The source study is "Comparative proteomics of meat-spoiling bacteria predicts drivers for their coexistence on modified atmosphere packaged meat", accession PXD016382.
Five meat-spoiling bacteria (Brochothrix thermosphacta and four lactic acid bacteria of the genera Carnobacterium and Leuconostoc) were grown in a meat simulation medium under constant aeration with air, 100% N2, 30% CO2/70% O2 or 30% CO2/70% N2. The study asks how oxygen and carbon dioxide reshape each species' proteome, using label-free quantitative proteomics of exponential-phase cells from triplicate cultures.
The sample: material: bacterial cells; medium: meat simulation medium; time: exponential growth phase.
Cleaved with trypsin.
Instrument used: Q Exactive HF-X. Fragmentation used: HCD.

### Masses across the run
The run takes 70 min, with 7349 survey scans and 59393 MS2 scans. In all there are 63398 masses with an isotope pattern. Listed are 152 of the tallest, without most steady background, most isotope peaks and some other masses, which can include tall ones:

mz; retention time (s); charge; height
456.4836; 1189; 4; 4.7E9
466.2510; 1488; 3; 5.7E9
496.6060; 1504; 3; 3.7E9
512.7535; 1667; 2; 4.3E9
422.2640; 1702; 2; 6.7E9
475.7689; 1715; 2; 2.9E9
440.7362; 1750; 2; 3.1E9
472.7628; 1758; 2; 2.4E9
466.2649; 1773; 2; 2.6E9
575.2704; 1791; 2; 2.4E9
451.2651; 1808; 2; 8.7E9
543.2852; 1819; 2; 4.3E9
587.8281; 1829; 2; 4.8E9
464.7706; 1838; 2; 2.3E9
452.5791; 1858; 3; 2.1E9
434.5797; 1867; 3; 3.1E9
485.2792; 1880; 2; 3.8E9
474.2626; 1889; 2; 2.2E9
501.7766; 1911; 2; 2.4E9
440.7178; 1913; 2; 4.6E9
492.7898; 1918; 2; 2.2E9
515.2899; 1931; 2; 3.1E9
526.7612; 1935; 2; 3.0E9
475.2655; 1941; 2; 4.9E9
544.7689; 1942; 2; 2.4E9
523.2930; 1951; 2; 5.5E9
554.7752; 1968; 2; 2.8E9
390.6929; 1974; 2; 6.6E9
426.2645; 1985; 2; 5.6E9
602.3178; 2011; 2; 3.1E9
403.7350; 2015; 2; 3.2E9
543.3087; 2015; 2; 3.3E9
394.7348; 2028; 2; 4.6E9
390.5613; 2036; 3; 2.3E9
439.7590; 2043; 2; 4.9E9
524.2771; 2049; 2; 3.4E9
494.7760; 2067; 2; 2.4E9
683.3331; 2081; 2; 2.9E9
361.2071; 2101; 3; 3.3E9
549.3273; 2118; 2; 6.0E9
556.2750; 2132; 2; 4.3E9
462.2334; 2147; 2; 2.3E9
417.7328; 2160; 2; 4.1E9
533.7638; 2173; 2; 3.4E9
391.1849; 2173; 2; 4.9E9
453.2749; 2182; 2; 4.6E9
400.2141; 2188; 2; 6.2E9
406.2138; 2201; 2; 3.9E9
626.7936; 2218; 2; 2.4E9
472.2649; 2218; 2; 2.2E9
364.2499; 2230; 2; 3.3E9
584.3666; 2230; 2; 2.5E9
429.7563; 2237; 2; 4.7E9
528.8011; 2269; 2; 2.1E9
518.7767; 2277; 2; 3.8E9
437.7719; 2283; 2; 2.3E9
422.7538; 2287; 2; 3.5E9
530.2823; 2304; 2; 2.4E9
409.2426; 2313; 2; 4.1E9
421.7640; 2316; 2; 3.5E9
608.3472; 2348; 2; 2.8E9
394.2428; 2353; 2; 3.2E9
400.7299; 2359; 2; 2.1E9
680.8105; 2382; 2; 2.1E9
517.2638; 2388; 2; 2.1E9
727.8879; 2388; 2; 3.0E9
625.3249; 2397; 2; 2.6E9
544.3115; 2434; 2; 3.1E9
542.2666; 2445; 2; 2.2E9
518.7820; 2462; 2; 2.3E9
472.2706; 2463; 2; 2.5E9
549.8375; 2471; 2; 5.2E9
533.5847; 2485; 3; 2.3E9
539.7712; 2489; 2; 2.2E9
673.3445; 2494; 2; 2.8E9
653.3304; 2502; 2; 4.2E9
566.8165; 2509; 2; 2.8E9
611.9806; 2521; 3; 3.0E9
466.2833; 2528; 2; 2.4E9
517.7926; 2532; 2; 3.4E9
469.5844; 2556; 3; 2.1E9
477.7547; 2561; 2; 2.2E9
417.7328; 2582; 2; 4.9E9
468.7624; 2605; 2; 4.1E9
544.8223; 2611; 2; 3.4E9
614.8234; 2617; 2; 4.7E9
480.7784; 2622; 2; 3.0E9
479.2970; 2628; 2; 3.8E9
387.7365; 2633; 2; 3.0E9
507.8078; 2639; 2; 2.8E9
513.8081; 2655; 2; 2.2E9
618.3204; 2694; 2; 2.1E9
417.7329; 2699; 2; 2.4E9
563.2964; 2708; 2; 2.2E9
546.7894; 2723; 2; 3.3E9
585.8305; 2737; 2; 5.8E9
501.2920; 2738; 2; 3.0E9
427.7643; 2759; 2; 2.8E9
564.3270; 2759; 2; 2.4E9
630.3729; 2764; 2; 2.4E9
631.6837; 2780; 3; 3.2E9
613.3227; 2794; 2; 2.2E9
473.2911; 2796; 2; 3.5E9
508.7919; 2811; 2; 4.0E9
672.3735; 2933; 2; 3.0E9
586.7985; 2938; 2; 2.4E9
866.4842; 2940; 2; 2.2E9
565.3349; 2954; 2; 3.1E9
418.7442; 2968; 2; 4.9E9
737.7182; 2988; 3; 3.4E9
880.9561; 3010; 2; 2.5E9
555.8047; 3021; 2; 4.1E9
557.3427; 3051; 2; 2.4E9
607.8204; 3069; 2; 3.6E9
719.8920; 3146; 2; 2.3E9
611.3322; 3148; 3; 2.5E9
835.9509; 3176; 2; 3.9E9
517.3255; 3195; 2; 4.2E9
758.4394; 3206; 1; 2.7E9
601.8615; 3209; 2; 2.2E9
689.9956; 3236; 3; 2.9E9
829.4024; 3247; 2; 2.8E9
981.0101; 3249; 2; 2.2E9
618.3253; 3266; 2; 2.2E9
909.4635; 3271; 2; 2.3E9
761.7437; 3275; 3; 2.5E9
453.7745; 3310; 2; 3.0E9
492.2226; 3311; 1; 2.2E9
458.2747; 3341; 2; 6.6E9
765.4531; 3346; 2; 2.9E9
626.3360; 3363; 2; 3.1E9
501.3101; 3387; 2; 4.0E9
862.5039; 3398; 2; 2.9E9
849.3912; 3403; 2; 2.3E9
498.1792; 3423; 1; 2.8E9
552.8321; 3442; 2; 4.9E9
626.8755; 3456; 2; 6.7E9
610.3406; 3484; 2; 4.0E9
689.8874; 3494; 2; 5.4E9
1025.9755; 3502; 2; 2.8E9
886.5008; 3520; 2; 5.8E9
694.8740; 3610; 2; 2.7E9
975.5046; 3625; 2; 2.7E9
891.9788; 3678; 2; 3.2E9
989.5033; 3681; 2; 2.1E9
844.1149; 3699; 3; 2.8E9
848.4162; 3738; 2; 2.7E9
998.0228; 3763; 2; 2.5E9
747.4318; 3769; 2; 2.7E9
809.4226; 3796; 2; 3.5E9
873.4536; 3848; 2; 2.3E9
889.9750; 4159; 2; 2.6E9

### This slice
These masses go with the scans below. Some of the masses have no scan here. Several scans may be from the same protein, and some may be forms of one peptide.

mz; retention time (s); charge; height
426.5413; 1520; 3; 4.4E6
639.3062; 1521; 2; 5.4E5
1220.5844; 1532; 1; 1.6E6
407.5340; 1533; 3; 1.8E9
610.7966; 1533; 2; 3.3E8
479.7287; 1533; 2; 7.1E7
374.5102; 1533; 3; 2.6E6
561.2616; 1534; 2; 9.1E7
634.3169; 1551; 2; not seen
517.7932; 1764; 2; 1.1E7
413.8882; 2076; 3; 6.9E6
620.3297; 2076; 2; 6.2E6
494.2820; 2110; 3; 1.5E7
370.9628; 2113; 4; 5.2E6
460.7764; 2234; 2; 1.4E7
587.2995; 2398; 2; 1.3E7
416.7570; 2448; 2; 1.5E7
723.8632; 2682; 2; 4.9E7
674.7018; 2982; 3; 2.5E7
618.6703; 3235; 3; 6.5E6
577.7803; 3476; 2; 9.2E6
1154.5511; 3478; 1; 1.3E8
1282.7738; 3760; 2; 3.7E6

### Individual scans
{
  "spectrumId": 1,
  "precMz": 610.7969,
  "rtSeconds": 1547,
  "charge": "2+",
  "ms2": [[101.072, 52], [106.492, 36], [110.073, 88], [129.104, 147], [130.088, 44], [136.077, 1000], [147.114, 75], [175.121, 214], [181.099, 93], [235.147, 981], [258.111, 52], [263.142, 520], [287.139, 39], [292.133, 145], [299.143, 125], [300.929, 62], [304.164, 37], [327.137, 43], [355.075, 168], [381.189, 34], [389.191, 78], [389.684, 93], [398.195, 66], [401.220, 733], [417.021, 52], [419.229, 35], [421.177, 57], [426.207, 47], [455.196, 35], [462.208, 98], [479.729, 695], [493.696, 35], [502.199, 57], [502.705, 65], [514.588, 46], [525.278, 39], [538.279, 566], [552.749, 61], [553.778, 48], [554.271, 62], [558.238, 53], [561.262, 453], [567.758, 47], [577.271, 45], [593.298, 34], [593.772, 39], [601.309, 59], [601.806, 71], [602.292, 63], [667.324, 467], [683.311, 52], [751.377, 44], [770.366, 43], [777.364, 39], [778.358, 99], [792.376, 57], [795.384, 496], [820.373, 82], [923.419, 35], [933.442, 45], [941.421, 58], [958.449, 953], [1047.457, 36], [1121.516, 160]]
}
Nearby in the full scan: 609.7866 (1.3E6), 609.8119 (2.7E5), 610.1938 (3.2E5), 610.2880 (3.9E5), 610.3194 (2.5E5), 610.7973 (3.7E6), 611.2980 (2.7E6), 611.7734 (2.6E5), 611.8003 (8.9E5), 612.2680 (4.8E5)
Plausible peptides:
#1 VYYQEHPER - 99%
Source protein: DNA-directed RNA polymerase subunit epsilon (rpoY, A0A9Q3SXA8)
Assignments: 175.121 = y1 +R; 304.164 = y2 +E; 401.220 = y3 +P; 538.279 = y4 +H; 667.324 = y5 +E; 795.384 = y6 +Q; 398.195 = y6^2+; 958.449 = y7 +Y; 479.729 = y7^2+; 1121.516 = y8 +Y; 561.262 = y8^2+; 263.142 = b2 +VY; 426.207 = b3 +Y; 554.271 = b4 +Q; 683.311 = b5 +E; 820.373 = b6 +H; 287.139 = y2-NH3; 778.358 = y6-NH3; 389.191 = y6-H2O^2+; 389.684 = y6-NH3^2+; 941.421 = y7-NH3; 552.749 = y8-NH3^2+; 235.147 = a2; 792.376 = a6; 258.111 = internal-QE; 292.133 = internal-YQ; 299.143 = internal-YY-CO; 327.137 = internal-YY; 421.177 = internal-YQE; 455.196 = internal-YYQ; 558.238 = internal-YQEH; 101.072 = immonium Q; 110.073 = immonium H; 136.077 = immonium Y

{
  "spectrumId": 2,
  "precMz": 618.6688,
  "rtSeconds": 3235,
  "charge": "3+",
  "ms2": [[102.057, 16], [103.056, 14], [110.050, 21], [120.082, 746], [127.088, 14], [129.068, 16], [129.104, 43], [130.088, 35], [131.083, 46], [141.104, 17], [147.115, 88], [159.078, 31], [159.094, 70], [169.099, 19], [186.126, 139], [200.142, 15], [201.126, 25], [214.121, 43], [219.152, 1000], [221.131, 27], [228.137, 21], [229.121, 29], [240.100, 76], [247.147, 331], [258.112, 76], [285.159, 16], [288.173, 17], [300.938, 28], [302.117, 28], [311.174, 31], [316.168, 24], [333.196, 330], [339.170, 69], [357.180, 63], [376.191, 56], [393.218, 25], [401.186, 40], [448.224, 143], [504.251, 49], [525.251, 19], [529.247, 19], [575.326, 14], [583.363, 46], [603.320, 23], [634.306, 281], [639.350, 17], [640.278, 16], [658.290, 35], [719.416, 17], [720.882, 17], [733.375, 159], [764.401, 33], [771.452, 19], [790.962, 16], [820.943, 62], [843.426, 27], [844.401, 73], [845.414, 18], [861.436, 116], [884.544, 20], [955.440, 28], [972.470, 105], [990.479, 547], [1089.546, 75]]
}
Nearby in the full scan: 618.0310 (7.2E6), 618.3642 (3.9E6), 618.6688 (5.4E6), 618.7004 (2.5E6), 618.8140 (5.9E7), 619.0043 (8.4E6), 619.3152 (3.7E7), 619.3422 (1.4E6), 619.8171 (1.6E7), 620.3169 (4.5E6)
Plausible peptides:
#1 NVLSYSDDKIMSQLIK - 90%
Source protein: ABC transporter, permease protein (C122C_1094, A0ABM9V8W9)
Assignments: 147.115 = y1 +K; 719.416 = y6; 639.350 = y11^2+; 720.882 = y12^2+ +Y; 764.401 = y13^2+ +S; 820.943 = y14^2+ +L; 214.121 = b2 +NV; 129.104 = y1-H2O; 130.088 = y1-NH3; 186.126 = a2
Apparently also in the isolation window: FVEQVWDWK, 2+, precursor 618.81. Ions: 247.147 = b2; 333.196 = y2; 376.191 = b3; 448.224 = y3; 504.251 = b4; 603.320 = b5; 634.306 = y4; 733.375 = y5; 861.436 = y6; 990.479 = y7; 1089.546 = y8

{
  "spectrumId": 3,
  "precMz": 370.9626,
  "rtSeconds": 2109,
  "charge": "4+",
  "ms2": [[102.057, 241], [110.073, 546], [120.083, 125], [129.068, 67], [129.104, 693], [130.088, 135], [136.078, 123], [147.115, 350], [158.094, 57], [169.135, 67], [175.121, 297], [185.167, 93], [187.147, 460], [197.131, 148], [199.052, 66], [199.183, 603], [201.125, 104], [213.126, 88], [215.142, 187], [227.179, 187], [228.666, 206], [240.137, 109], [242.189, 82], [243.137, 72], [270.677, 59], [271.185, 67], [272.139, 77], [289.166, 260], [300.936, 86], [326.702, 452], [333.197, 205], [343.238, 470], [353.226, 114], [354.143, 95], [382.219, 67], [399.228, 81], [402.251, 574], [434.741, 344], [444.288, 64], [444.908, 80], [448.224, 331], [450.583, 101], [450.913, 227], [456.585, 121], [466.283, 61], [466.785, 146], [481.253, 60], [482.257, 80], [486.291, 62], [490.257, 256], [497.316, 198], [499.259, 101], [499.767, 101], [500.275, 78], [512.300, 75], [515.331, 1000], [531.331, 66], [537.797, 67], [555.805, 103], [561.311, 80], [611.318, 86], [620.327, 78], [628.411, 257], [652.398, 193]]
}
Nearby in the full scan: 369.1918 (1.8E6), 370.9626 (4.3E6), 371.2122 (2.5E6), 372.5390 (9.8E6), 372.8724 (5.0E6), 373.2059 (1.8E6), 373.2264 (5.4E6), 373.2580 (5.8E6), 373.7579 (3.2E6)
Plausible peptides:
#1 LKELESEHLINR - 99%
Source protein: Transcriptional regulator, HxlR family (C122C_0953, A0A9Q3SZ81)
Assignments: 175.121 = y1 +R; 289.166 = y2 +N; 402.251 = y3 +I; 652.398 = y5 +HL; 326.702 = y5^2+; 434.741 = y7^2+ +SE; 499.259 = y8^2+ +E; 555.805 = y9^2+ +L; 620.327 = y10^2+ +E; 456.585 = y11^3+ +K; 242.189 = b2 +LK; 158.094 = y1-NH3; 272.139 = y2-NH3; 382.219 = y6-H2O^2+; 490.257 = y8-H2O^2+; 611.318 = y10-H2O^2+; 353.226 = b3-H2O; 343.238 = a3; 199.183 = internal-LI-CO; 215.142 = internal-EL-CO; 227.179 = internal-LI; 243.137 = internal-EL; 354.143 = internal-SEH; 500.275 = internal-KELE; 102.057 = immonium E; 110.073 = immonium H

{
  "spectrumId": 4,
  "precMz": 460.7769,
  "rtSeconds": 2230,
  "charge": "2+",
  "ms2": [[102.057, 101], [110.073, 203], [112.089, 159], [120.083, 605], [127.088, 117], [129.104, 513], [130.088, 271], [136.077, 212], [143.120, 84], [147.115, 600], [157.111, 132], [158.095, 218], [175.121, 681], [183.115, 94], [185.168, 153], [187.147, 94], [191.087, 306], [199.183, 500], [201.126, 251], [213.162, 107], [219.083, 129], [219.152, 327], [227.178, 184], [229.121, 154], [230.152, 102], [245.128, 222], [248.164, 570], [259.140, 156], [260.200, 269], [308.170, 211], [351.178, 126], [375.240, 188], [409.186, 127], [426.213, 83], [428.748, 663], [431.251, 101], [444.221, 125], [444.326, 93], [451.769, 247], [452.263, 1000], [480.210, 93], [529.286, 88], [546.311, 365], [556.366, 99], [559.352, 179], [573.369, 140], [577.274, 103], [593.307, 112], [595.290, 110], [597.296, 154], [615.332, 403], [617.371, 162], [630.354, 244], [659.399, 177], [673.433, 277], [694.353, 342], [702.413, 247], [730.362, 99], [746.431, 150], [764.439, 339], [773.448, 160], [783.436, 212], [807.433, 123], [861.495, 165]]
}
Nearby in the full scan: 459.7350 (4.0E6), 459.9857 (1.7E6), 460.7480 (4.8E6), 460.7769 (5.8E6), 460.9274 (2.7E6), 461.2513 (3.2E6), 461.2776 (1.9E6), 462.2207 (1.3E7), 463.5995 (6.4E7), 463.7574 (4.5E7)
Plausible peptides:
#1 RFLEISR - 99%
Source protein: Transcriptional regulator, HxlR family (C122C_0953, A0A9Q3SZ81)
Assignments: 175.121 = y1 +R; 375.240 = y3 +IS; 617.371 = y5 +LE; 764.439 = y6 +F; 546.311 = b4; 659.399 = b5 +I; 746.431 = b6 +S; 157.111 = y1-H2O; 158.095 = y1-NH3; 245.128 = y2-NH3; 529.286 = b4-NH3; 451.769 = precursor-H2O^2+; 452.263 = precursor-NH3^2+; 102.057 = immonium E; 112.089 = immonium R-NH3; 120.083 = immonium F
Apparently also in the isolation window: M[Oxidation]AEEALLK, 2+, precursor 460.75. Ions: 147.115 = y1; 219.083 = b2; 260.200 = y2; 444.326 = y4; 573.369 = y5; 702.413 = y6; 773.448 = y7

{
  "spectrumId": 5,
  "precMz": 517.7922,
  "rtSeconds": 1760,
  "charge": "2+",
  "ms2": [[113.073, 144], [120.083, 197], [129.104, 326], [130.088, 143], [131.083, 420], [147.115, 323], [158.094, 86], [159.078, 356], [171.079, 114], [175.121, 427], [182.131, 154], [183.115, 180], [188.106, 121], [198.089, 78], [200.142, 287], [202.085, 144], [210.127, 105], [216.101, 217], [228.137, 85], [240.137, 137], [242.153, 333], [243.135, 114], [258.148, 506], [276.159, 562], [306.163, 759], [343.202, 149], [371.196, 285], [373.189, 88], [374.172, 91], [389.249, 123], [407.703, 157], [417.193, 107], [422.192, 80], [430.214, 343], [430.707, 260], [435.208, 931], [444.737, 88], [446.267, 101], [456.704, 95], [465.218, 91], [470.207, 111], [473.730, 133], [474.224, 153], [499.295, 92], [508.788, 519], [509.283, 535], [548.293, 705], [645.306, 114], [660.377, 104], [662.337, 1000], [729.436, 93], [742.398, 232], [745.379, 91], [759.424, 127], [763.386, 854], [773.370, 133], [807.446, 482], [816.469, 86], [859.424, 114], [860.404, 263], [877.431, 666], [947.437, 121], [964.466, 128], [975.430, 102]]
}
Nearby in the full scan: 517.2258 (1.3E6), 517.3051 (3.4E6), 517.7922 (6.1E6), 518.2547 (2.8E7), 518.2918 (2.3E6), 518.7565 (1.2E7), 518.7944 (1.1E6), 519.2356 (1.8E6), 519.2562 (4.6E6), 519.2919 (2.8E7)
Plausible peptides:
#1 QVFIRDEK - 98%
Source protein: ABC transporter, permease protein (C122C_1094, A0ABM9V8W9)
Assignments: 147.115 = y1 +K; 276.159 = y2 +E; 660.377 = y5 +IRD; 807.446 = y6 +F; 228.137 = b2 +QV; 759.424 = b6; 444.737 = b7^2+ +E; 129.104 = y1-H2O; 130.088 = y1-NH3; 258.148 = y2-H2O; 210.127 = b2-H2O; 742.398 = b6-NH3; 200.142 = a2; 508.788 = precursor-H2O^2+; 509.283 = precursor-NH3^2+; 120.083 = immonium F
Apparently also in the isolation window: ASNTNIEMR, 2+, precursor 518.25. Ions: 159.078 = b2; 175.121 = y1; 306.163 = y2; 374.172 = b4; 435.208 = y3; 548.293 = y4; 662.337 = y5; 763.386 = y6; 877.431 = y7; 964.466 = y8

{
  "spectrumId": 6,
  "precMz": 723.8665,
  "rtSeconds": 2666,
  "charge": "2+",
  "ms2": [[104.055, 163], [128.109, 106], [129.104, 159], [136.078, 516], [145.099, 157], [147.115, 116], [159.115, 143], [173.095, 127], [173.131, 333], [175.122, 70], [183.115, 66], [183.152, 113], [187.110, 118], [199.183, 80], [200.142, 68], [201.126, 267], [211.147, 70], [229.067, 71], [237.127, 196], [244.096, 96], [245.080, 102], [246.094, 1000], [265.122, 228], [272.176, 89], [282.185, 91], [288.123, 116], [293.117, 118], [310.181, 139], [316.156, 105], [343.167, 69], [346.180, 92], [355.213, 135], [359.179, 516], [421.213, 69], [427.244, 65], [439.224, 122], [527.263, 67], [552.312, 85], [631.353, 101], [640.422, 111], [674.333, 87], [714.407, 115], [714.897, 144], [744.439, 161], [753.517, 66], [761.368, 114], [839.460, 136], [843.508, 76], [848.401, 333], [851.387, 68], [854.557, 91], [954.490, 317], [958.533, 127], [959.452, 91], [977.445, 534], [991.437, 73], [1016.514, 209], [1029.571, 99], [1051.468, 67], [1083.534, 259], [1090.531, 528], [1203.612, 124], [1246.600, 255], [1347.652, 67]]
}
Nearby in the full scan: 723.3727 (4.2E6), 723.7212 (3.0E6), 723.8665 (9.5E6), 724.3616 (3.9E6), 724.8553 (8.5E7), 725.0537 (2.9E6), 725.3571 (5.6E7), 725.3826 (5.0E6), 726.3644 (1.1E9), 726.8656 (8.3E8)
Plausible peptides:
#1 VTYEDSSLIEYK - 99%
Source protein: Transcriptional regulator, HxlR family (C122C_0953, A0A9Q3SZ81)
Assignments: 147.115 = y1 +K; 310.181 = y2 +Y; 439.224 = y3 +E; 552.312 = y4 +I; 839.460 = y7 +SSL; 954.490 = y8 +D; 1083.534 = y9 +E; 1246.600 = y10 +Y; 1347.652 = y11 +T; 674.333 = y11^2+; 201.126 = b2 +VT; 129.104 = y1-H2O; 421.213 = y3-H2O; 183.115 = b2-H2O; 346.180 = b3-H2O; 173.131 = a2; 136.078 = immonium Y
Apparently also in the isolation window: MNIIESSFGDHAK, 2+, precursor 724.85. Ions: 246.094 = b2; 355.213 = y3; 359.179 = b3; 527.263 = y5; 761.368 = y7; 848.401 = y8; 977.445 = y9; 1090.531 = y10; 1203.612 = y11

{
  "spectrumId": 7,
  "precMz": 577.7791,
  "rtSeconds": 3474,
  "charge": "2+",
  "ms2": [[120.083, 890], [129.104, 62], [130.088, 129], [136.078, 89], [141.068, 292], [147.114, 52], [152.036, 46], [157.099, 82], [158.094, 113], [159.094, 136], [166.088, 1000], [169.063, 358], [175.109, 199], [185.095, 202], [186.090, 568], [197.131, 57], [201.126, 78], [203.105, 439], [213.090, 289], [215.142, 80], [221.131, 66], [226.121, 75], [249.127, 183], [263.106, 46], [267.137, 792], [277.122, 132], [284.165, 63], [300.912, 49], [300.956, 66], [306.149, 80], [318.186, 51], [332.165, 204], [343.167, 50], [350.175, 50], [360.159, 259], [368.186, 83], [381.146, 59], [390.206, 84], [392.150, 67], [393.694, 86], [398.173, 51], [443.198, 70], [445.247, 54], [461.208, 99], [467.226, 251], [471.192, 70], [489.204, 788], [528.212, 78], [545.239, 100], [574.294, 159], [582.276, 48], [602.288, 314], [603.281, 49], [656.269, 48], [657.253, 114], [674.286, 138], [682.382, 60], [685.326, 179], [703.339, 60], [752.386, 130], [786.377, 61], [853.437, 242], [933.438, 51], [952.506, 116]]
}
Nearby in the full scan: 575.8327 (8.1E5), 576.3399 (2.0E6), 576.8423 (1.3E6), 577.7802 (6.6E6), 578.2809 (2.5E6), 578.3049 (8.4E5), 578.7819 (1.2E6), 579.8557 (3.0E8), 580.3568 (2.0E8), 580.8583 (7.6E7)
Plausible peptides:
#1 ANPDFEITTF - 99%
Source protein: DNA-directed RNA polymerase subunit epsilon (rpoY, A0A9Q3SXA8)
Assignments: 166.088 = y1 +F; 267.137 = y2 +T; 368.186 = y3 +T; 186.090 = b2 +AN; 398.173 = b4 +PD; 545.239 = b5 +F; 674.286 = b6 +E; 249.127 = y2-H2O; 350.175 = y3-H2O; 169.063 = b2-NH3; 381.146 = b4-NH3; 528.212 = b5-NH3; 656.269 = b6-H2O; 657.253 = b6-NH3; 158.094 = a2; 175.109 = internal-TT-CO; 185.095 = internal-PD-CO; 197.131 = internal-IT-H2O; 203.105 = internal-TT; 213.090 = internal-PD; 215.142 = internal-IT; 263.106 = internal-DF; 277.122 = internal-FE; 360.159 = internal-PDF; 390.206 = internal-FEI; 392.150 = internal-DFE; 489.204 = internal-PDFE; 602.288 = internal-PDFEI; 703.339 = internal-PDFEIT; 120.083 = immonium F

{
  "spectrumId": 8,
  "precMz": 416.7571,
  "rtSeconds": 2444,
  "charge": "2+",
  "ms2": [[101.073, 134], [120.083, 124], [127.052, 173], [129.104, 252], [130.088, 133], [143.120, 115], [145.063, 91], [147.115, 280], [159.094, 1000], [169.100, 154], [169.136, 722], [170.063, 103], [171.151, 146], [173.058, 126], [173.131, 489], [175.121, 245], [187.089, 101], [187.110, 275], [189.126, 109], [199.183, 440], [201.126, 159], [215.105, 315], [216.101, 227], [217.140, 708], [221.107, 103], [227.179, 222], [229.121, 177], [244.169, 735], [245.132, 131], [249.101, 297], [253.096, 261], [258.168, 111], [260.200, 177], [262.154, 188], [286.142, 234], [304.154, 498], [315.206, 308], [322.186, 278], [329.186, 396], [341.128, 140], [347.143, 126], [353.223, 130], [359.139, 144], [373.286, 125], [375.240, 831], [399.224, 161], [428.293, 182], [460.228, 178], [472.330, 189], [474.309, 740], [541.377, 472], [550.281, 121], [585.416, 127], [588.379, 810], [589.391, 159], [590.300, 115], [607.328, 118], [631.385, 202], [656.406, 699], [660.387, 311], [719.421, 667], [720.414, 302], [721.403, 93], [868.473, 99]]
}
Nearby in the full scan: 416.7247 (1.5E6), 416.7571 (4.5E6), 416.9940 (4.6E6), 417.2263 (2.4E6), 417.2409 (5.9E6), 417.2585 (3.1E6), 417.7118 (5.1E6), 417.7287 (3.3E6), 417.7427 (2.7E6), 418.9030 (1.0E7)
Plausible peptides:
#1 IMSQLIK - 98%
Source protein: ABC transporter, permease protein (C122C_1094, A0ABM9V8W9)
Assignments: 147.115 = y1 +K; 260.200 = y2 +I; 373.286 = y3 +L; 588.379 = y5 +SQ; 719.421 = y6 +M; 245.132 = b2 +IM; 460.228 = b4 +SQ; 129.104 = y1-H2O; 130.088 = y1-NH3; 217.140 = a2; 101.073 = immonium Q
Apparently also in the isolation window: GDWVISR, 2+, precursor 416.73. Ions: 173.058 = b2; 175.121 = y1; 262.154 = y2; 359.139 = b3; 375.240 = y3; 474.309 = y4; 660.387 = y5

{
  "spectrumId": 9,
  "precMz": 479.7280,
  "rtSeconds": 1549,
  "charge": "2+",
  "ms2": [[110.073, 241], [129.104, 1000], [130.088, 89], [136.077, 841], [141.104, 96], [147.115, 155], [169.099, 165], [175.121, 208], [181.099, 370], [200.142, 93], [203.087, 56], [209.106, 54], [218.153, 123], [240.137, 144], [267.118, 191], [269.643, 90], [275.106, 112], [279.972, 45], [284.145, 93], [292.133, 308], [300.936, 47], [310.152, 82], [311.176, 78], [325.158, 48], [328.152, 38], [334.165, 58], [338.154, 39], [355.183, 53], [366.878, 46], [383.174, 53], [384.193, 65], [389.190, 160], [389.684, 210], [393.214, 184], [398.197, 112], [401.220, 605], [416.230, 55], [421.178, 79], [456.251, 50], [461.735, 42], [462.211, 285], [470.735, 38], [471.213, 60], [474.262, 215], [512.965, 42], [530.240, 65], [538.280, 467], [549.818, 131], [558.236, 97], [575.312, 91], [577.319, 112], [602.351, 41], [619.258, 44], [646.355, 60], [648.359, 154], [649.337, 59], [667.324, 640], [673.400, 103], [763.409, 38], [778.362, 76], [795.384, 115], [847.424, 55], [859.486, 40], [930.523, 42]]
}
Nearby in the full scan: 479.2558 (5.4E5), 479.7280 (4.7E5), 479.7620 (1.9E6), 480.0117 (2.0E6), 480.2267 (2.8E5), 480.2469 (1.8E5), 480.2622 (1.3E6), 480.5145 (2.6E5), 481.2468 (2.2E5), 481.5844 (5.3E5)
Against scan 1, the neutral mass is about 262.14 Da lighter. The two peak together, so the shorter may have broken off the longer in the ion source. Recurring here: scan 1's y1, y3, y4, y5, y6 and y6^2+. Moved by the same mass: that scan's b4 to 292.133 (b2 here), b5 to 421.178 (b3 here), b6 to 558.236 (b4 here).
Plausible peptides:
#1 YQEHPER - 95%
Source protein: DNA-directed RNA polymerase subunit epsilon (rpoY, A0A9Q3SXA8)
Assignments: 175.121 = y1 +R; 401.220 = y3 +PE; 538.280 = y4 +H; 269.643 = y4^2+; 667.324 = y5 +E; 334.165 = y5^2+; 795.384 = y6 +Q; 398.197 = y6^2+; 292.133 = b2 +YQ; 421.178 = b3 +E; 558.236 = b4 +H; 328.152 = b5^2+ +P; 384.193 = y3-NH3; 325.158 = y5-H2O^2+; 778.362 = y6-NH3; 389.190 = y6-H2O^2+; 389.684 = y6-NH3^2+; 275.106 = b2-NH3; 530.240 = a4; 471.213 = precursor-NH3^2+; 110.073 = immonium H; 136.077 = immonium Y

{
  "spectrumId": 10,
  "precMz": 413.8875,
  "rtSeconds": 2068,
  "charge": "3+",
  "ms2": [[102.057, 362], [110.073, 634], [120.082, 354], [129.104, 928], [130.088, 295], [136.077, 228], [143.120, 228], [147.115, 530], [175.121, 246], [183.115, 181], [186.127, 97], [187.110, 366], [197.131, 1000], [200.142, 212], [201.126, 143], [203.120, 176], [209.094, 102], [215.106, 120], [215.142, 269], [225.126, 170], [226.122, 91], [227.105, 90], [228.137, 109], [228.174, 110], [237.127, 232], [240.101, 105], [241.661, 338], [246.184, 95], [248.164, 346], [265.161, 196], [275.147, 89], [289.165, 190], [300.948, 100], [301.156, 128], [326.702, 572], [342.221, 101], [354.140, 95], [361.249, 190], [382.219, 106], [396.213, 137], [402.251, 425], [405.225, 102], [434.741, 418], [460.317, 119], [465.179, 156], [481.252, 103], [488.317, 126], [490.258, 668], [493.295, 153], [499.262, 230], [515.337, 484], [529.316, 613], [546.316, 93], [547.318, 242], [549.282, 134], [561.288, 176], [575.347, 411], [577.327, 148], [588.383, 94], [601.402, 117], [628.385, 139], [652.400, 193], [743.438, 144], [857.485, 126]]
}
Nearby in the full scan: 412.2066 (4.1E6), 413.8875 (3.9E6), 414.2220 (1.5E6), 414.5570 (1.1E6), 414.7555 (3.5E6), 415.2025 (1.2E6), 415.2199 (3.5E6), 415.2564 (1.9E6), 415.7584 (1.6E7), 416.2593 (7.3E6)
Compared with scan 3, the neutral mass is about 241.18 Da lighter. Recurring here: scan 3's y1, y2, y3, y5, y5^2+, y7^2+ and y8^2+.
Plausible peptides:
#1 ELESEHLINR - 99%
Source protein: Transcriptional regulator, HxlR family (C122C_0953, A0A9Q3SZ81)
Assignments: 175.121 = y1 +R; 289.165 = y2 +N; 402.251 = y3 +I; 515.337 = y4 +L; 652.400 = y5 +H; 326.702 = y5^2+; 434.741 = y7^2+ +SE; 499.262 = y8^2+ +E; 382.219 = y6-H2O^2+; 490.258 = y8-H2O^2+; 225.126 = b2-H2O; 102.057 = a1; 215.142 = a2; 110.073 = immonium H

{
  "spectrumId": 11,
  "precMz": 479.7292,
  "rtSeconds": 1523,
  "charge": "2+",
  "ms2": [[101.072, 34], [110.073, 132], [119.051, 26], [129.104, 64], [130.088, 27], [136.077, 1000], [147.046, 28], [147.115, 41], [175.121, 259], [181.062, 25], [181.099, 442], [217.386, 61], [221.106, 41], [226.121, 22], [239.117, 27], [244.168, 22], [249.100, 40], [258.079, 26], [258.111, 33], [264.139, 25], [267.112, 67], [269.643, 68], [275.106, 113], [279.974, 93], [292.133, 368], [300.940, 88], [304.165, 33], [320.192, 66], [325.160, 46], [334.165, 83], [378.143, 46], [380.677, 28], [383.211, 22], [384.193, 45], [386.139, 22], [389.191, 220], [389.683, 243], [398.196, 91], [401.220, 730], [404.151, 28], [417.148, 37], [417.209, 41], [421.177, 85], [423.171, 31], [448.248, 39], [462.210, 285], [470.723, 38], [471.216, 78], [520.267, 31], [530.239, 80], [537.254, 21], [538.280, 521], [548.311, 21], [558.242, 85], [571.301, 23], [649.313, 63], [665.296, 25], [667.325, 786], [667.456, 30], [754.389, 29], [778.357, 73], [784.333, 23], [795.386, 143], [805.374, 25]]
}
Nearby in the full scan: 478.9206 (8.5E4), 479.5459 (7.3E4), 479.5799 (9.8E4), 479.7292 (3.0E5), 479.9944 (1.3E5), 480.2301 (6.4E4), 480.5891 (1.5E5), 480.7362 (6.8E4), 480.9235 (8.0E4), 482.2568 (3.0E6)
The same precursor as scan 9 and at about the same time. The peaks in common include that scan's y1, y3, y4, y4^2+, y5, y5^2+, y6 and y6^2+.
Plausible peptides:
#1 YQEHPER - 99%
Source protein: DNA-directed RNA polymerase subunit epsilon (rpoY, A0A9Q3SXA8)
Assignments: 175.121 = y1 +R; 304.165 = y2 +E; 401.220 = y3 +P; 538.280 = y4 +H; 269.643 = y4^2+; 667.325 = y5 +E; 334.165 = y5^2+; 795.386 = y6 +Q; 398.196 = y6^2+; 292.133 = b2 +YQ; 421.177 = b3 +E; 558.242 = b4 +H; 784.333 = b6 +PE; 383.211 = y3-H2O; 384.193 = y3-NH3; 520.267 = y4-H2O; 649.313 = y5-H2O; 325.160 = y5-H2O^2+; 778.357 = y6-NH3; 389.191 = y6-H2O^2+; 389.683 = y6-NH3^2+; 275.106 = b2-NH3; 404.151 = b3-NH3; 264.139 = a2; 530.239 = a4; 470.723 = precursor-H2O^2+; 471.216 = precursor-NH3^2+; 239.117 = internal-EH-CO; 249.100 = internal-EH-H2O; 258.111 = internal-QE; 267.112 = internal-EH; 101.072 = immonium Q; 110.073 = immonium H; 136.077 = immonium Y

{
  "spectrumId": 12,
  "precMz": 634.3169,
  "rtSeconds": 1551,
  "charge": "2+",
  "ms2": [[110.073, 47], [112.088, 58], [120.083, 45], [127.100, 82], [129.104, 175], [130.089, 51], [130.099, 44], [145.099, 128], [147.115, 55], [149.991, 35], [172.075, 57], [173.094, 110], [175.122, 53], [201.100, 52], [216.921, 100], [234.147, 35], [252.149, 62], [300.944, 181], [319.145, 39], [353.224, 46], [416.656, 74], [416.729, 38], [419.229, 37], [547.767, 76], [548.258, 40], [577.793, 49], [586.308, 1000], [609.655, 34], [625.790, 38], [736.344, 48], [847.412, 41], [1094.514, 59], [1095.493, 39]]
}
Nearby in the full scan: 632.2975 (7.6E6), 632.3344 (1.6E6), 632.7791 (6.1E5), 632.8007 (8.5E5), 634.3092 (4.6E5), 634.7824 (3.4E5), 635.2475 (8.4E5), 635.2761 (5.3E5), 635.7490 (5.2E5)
Plausible peptides: no reliable match

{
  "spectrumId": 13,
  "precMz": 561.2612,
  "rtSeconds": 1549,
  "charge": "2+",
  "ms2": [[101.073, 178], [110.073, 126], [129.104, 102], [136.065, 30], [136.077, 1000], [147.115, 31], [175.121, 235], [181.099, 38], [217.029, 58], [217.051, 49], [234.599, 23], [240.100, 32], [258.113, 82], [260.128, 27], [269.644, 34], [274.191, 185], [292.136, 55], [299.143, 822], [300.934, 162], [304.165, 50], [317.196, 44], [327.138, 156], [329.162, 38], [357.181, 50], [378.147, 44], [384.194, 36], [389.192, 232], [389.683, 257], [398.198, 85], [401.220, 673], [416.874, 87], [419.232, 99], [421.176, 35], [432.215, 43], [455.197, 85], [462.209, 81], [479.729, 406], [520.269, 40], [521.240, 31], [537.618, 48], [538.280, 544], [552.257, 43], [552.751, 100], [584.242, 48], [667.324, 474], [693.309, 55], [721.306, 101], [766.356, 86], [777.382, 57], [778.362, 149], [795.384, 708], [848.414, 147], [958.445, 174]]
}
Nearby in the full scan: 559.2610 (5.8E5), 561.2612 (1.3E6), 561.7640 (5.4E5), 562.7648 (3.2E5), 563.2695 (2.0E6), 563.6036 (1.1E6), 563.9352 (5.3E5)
Compared with scan 1, this peptide measures about 99.07 Da lighter. The two peak together, so the shorter may have broken off the longer in the ion source. Shared peaks include that scan's y2, y3, y4, y5, y6, y6^2+, y7 and y7^2+. Moved by the same mass: that scan's b3 to 327.138 (b2 here), b4 to 455.197 (b3 here), b5 to 584.242 (b4 here), b6 to 721.306 (b5 here).
Plausible peptides:
#1 YYQEHPER - 99%
Source protein: DNA-directed RNA polymerase subunit epsilon (rpoY, A0A9Q3SXA8)
Assignments: 175.121 = y1 +R; 304.165 = y2 +E; 401.220 = y3 +P; 538.280 = y4 +H; 269.644 = y4^2+; 667.324 = y5 +E; 795.384 = y6 +Q; 398.198 = y6^2+; 958.445 = y7 +Y; 479.729 = y7^2+; 327.138 = b2 +YY; 455.197 = b3 +Q; 584.242 = b4 +E; 721.306 = b5 +H; 384.194 = y3-NH3; 520.269 = y4-H2O; 778.362 = y6-NH3; 389.192 = y6-H2O^2+; 389.683 = y6-NH3^2+; 299.143 = a2; 693.309 = a5; 552.257 = precursor-H2O^2+; 552.751 = precursor-NH3^2+; 240.100 = internal-QE-H2O; 258.113 = internal-QE; 421.176 = internal-YQE; 101.073 = immonium Q; 110.073 = immonium H; 136.077 = immonium Y

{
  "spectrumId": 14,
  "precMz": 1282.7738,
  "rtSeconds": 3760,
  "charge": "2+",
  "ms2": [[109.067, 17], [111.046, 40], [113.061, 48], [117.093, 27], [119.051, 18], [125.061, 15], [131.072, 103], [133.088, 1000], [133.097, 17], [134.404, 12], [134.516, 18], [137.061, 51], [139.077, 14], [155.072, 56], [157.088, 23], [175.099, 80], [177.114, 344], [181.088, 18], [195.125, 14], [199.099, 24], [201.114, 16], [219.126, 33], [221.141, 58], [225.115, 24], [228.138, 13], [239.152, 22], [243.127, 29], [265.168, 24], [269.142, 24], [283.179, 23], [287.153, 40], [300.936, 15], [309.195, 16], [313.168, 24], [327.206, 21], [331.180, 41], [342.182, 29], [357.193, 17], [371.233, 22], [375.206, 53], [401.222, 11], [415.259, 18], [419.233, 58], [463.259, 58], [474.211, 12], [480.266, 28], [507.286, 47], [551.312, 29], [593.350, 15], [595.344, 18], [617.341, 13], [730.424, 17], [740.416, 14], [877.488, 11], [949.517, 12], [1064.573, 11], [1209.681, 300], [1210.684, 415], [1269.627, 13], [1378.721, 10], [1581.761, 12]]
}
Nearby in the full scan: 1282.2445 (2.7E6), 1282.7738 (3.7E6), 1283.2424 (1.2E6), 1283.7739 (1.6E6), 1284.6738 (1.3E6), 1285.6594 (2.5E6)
Plausible peptides: unassigned

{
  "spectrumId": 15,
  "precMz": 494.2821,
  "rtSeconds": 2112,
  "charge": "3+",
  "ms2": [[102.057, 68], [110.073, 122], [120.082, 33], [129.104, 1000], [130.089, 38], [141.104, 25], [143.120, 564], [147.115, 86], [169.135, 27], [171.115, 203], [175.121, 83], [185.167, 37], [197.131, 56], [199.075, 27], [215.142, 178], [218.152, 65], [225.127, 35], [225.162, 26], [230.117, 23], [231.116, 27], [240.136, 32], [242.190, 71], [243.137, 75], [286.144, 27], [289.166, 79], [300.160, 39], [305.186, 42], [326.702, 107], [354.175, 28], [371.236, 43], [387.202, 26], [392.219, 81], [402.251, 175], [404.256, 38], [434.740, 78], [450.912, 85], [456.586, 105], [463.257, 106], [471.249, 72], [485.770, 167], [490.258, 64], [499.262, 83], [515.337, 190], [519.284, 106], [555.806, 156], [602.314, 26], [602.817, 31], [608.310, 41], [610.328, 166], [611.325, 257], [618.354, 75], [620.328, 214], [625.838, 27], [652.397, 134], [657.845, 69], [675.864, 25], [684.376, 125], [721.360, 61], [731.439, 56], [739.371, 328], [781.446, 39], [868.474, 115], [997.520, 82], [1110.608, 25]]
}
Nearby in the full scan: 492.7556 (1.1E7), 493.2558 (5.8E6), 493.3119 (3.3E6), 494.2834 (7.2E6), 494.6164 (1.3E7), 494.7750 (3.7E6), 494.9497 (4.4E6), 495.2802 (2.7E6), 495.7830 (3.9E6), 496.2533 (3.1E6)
Same neutral mass as scan 3, in a different charge state and at about the same time. The peaks in common include that scan's y3, y5, y5^2+, y7^2+, y8^2+, y9^2+, y10^2+ and y11^3+.
Plausible peptides:
#1 LKELESEHLINR - 99%
Source protein: Transcriptional regulator, HxlR family (C122C_0953, A0A9Q3SZ81)
Assignments: 175.121 = y1 +R; 289.166 = y2 +N; 402.251 = y3 +I; 515.337 = y4 +L; 652.397 = y5 +H; 326.702 = y5^2+; 781.446 = y6 +E; 868.474 = y7 +S; 434.740 = y7^2+; 997.520 = y8 +E; 499.262 = y8^2+; 1110.608 = y9 +L; 555.806 = y9^2+; 620.328 = y10^2+ +E; 684.376 = y11^2+ +K; 456.586 = y11^3+; 242.190 = b2 +LK; 371.236 = b3 +E; 490.258 = y8-H2O^2+; 611.325 = y10-H2O^2+; 675.864 = y11-NH3^2+; 225.162 = b2-NH3; 102.057 = immonium E; 110.073 = immonium H
Apparently also in the isolation window: QELVDSVAK, 2+, precursor 494.77. Ions: 147.115 = y1; 218.152 = y2; 404.256 = y4; 519.284 = y5; 618.354 = y6; 731.439 = y7

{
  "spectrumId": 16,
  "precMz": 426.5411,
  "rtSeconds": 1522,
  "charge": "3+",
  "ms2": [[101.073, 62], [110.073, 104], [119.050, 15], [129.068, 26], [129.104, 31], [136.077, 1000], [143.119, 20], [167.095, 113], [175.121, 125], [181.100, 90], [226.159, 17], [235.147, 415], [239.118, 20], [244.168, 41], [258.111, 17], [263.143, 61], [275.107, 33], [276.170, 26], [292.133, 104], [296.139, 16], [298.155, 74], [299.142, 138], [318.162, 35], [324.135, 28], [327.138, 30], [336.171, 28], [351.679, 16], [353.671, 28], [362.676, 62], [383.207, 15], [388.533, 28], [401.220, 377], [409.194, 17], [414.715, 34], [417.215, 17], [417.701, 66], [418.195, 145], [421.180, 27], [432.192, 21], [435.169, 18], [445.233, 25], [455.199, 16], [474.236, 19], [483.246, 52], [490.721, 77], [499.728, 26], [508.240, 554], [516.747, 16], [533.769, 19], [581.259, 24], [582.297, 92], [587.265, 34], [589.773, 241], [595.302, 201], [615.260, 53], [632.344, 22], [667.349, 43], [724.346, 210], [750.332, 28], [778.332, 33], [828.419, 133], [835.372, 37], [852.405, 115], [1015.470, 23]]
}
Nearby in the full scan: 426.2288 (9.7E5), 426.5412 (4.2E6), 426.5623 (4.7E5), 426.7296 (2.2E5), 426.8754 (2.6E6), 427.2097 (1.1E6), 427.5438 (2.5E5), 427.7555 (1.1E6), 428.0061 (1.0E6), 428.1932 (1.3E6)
Relative to scan 1, the neutral mass is about 57.02 Da heavier. The peaks in common include scan 1's b2, y1 and y3. Moved by the same mass, divided by the ion's charge: that scan's y4 to 595.302, y5 to 724.346, y6 to 852.405, y7 to 1015.470, y7^2+ to 508.240.
Plausible peptides:
#1 VYYQEH[Carbamidomethyl]PER - 90%
Source protein: DNA-directed RNA polymerase subunit epsilon (rpoY, A0A9Q3SXA8)
Assignments: 175.121 = y1 +R; 401.220 = y3 +PE; 595.302 = y4 +H[Carbamidomethyl]; 298.155 = y4^2+; 724.346 = y5 +E; 362.676 = y5^2+; 852.405 = y6 +Q; 1015.470 = y7 +Y; 508.240 = y7^2+; 589.773 = y8^2+ +Y; 263.143 = b2 +VY; 383.207 = y3-H2O; 353.671 = y5-H2O^2+; 417.701 = y6-H2O^2+; 418.195 = y6-NH3^2+; 499.728 = y7-NH3^2+; 581.259 = y8-NH3^2+; 235.147 = a2; 258.111 = internal-QE; 292.133 = internal-YQ; 296.139 = internal-EH[Carbamidomethyl]-CO; 299.142 = internal-YY-CO; 324.135 = internal-EH[Carbamidomethyl]; 327.138 = internal-YY; 421.180 = internal-YQE; 455.199 = internal-YYQ; 615.260 = internal-YQEH[Carbamidomethyl]; 101.073 = immonium Q; 110.073 = immonium H; 136.077 = immonium Y

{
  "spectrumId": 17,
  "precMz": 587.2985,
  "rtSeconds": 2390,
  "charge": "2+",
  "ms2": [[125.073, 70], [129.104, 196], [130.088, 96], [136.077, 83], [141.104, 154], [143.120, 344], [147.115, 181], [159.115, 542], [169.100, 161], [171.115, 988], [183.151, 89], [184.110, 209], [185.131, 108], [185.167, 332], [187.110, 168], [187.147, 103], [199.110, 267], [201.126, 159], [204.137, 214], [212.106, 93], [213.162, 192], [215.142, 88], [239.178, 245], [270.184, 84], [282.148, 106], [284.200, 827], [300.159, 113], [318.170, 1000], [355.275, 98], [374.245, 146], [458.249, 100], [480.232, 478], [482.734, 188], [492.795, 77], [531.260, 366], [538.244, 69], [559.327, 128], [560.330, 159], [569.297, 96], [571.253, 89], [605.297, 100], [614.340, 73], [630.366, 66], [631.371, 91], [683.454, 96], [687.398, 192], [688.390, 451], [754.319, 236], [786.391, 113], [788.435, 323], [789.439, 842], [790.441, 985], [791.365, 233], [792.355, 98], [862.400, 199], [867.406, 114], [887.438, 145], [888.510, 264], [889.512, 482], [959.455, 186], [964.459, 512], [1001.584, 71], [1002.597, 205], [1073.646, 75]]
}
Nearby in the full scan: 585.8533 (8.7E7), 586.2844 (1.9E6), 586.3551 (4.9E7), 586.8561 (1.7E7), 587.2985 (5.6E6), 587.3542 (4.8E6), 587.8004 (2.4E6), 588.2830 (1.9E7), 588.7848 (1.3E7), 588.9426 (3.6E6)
Plausible peptides:
#1 LTPAGEAMRPM - 65%
Source protein: Transcriptional regulator, HxlR family (C122C_0953, A0A9Q3SZ81), if the peptide is right
Assignments: 605.297 = y5; 791.365 = y7 +GE; 862.400 = y8 +A; 959.455 = y9 +P; 480.232 = y9^2+; 215.142 = b2 +LT; 569.297 = b6; 187.147 = a2; 284.200 = a3

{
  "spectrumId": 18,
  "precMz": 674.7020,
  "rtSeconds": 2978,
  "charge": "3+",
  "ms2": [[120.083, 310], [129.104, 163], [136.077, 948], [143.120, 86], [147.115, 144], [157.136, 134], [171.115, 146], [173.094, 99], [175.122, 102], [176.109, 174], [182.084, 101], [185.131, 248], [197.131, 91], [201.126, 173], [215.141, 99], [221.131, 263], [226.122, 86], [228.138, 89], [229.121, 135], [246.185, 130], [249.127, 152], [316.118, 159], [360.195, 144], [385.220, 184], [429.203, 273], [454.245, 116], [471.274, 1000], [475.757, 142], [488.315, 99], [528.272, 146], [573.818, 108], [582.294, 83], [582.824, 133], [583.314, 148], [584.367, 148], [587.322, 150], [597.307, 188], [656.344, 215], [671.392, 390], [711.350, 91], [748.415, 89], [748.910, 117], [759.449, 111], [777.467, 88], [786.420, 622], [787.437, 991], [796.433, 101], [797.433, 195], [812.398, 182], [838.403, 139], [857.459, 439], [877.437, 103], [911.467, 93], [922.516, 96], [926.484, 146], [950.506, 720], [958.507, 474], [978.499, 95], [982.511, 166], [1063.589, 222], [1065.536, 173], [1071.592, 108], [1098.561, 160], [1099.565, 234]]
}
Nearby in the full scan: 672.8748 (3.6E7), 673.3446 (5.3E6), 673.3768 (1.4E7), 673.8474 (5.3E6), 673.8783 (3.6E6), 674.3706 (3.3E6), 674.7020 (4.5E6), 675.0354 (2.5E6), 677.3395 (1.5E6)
Plausible peptides:
#1 RETTVSLYLTADSLPQAR selected as M+1 - 99%
Source protein: DNA-directed RNA polymerase subunit epsilon (rpoY, A0A9Q3SXA8)
Assignments: 175.122 = y1 +R; 471.274 = y4 +PQA; 671.392 = y6 +SL; 786.420 = y7 +D; 857.459 = y8 +A; 958.507 = y9 +T; 1071.592 = y10 +L; 587.322 = b5; 787.437 = b7 +SL; 950.506 = b8 +Y; 475.757 = b8^2+; 1063.589 = b9 +L; 582.824 = b10^2+ +T; 454.245 = y4-NH3; 656.344 = b6-H2O; 385.220 = b7-H2O^2+; 573.818 = b10-H2O^2+; 759.449 = a7; 922.516 = a8; 173.094 = internal-TA; 197.131 = internal-LT-H2O; 201.126 = internal-TV; 215.141 = internal-LT; 226.122 = internal-PQ; 136.077 = immonium Y

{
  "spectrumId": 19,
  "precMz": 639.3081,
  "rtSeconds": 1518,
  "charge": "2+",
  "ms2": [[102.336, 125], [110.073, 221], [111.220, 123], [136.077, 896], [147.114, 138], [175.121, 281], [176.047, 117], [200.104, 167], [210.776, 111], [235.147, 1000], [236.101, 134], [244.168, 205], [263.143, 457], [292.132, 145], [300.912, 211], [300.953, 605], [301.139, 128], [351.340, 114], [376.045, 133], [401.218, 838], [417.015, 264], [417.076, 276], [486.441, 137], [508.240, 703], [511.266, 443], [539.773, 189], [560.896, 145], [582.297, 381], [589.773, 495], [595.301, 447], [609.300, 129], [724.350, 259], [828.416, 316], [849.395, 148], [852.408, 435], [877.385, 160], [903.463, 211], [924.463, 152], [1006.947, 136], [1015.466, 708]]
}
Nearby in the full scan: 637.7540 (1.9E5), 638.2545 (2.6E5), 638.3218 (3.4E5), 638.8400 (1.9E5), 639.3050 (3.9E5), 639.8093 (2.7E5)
The same neutral mass as scan 16, at another charge and at about the same time. Recurring here: that scan's y1, y3, y4, y5, y6, y7, y7^2+ and y8^2+.
Plausible peptides:
#1 VYYQEH[Carbamidomethyl]PER - 75%
Source protein: DNA-directed RNA polymerase subunit epsilon (rpoY, A0A9Q3SXA8), if the peptide is right
Assignments: 175.121 = y1 +R; 401.218 = y3 +PE; 595.301 = y4 +H[Carbamidomethyl]; 724.350 = y5 +E; 852.408 = y6 +Q; 1015.466 = y7 +Y; 508.240 = y7^2+; 589.773 = y8^2+ +Y; 263.143 = b2 +VY; 877.385 = b6; 235.147 = a2; 849.395 = a6; 292.132 = internal-YQ; 110.073 = immonium H; 136.077 = immonium Y

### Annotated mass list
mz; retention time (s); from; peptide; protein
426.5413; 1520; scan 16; VYYQEH[Carbamidomethyl]PER; rpoY
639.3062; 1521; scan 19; VYYQEH[Carbamidomethyl]PER (uncertain); rpoY, if the peptide is right
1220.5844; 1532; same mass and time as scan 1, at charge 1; VYYQEHPER; rpoY
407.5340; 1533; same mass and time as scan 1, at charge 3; VYYQEHPER; rpoY
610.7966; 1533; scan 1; VYYQEHPER; rpoY
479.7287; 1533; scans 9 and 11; YQEHPER; rpoY
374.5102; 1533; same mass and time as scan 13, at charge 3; YYQEHPER; rpoY
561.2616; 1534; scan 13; YYQEHPER; rpoY
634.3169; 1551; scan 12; unlabelled; -
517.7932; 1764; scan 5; QVFIRDEK; ABC transporter, permease protein (A0ABM9V8W9)
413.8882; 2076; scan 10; ELESEHLINR; Transcriptional regulator, HxlR family (A0A9Q3SZ81)
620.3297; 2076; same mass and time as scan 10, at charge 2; ELESEHLINR; Transcriptional regulator, HxlR family (A0A9Q3SZ81)
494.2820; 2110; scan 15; LKELESEHLINR; Transcriptional regulator, HxlR family (A0A9Q3SZ81)
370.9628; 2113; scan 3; LKELESEHLINR; Transcriptional regulator, HxlR family (A0A9Q3SZ81)
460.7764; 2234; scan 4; RFLEISR; Transcriptional regulator, HxlR family (A0A9Q3SZ81)
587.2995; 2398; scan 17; LTPAGEAMRPM (uncertain); Transcriptional regulator, HxlR family (A0A9Q3SZ81), if the peptide is right
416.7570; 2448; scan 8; IMSQLIK; ABC transporter, permease protein (A0ABM9V8W9)
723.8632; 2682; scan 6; VTYEDSSLIEYK; Transcriptional regulator, HxlR family (A0A9Q3SZ81)
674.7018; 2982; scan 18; RETTVSLYLTADSLPQAR selected as M+1; rpoY
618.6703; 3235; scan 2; NVLSYSDDKIMSQLIK; ABC transporter, permease protein (A0ABM9V8W9)
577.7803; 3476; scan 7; ANPDFEITTF; rpoY
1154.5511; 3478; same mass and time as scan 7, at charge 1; ANPDFEITTF; rpoY
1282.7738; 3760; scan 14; unlabelled; -

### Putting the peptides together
- Scans 1, 7, 9, 11, 13, 16 and 18: 5 peptides of DNA-directed RNA polymerase subunit epsilon (rpoY, A0A9Q3SXA8). These scans cover residues 5-13, 17-34 and 61-70 of its 70 residues. Scan 19 may belong here too.
- Scans 2, 5 and 8: 3 peptides of ABC transporter, permease protein (C122C_1094, A0ABM9V8W9). These scans cover residues 64-71 and 387-402 of its 409 residues.
- Scans 3, 4, 6, 10 and 15: 4 peptides of Transcriptional regulator, HxlR family (C122C_0953, A0A9Q3SZ81). These scans cover residues 42-48 and 62-85 of its 122 residues. Scan 17 may belong here too.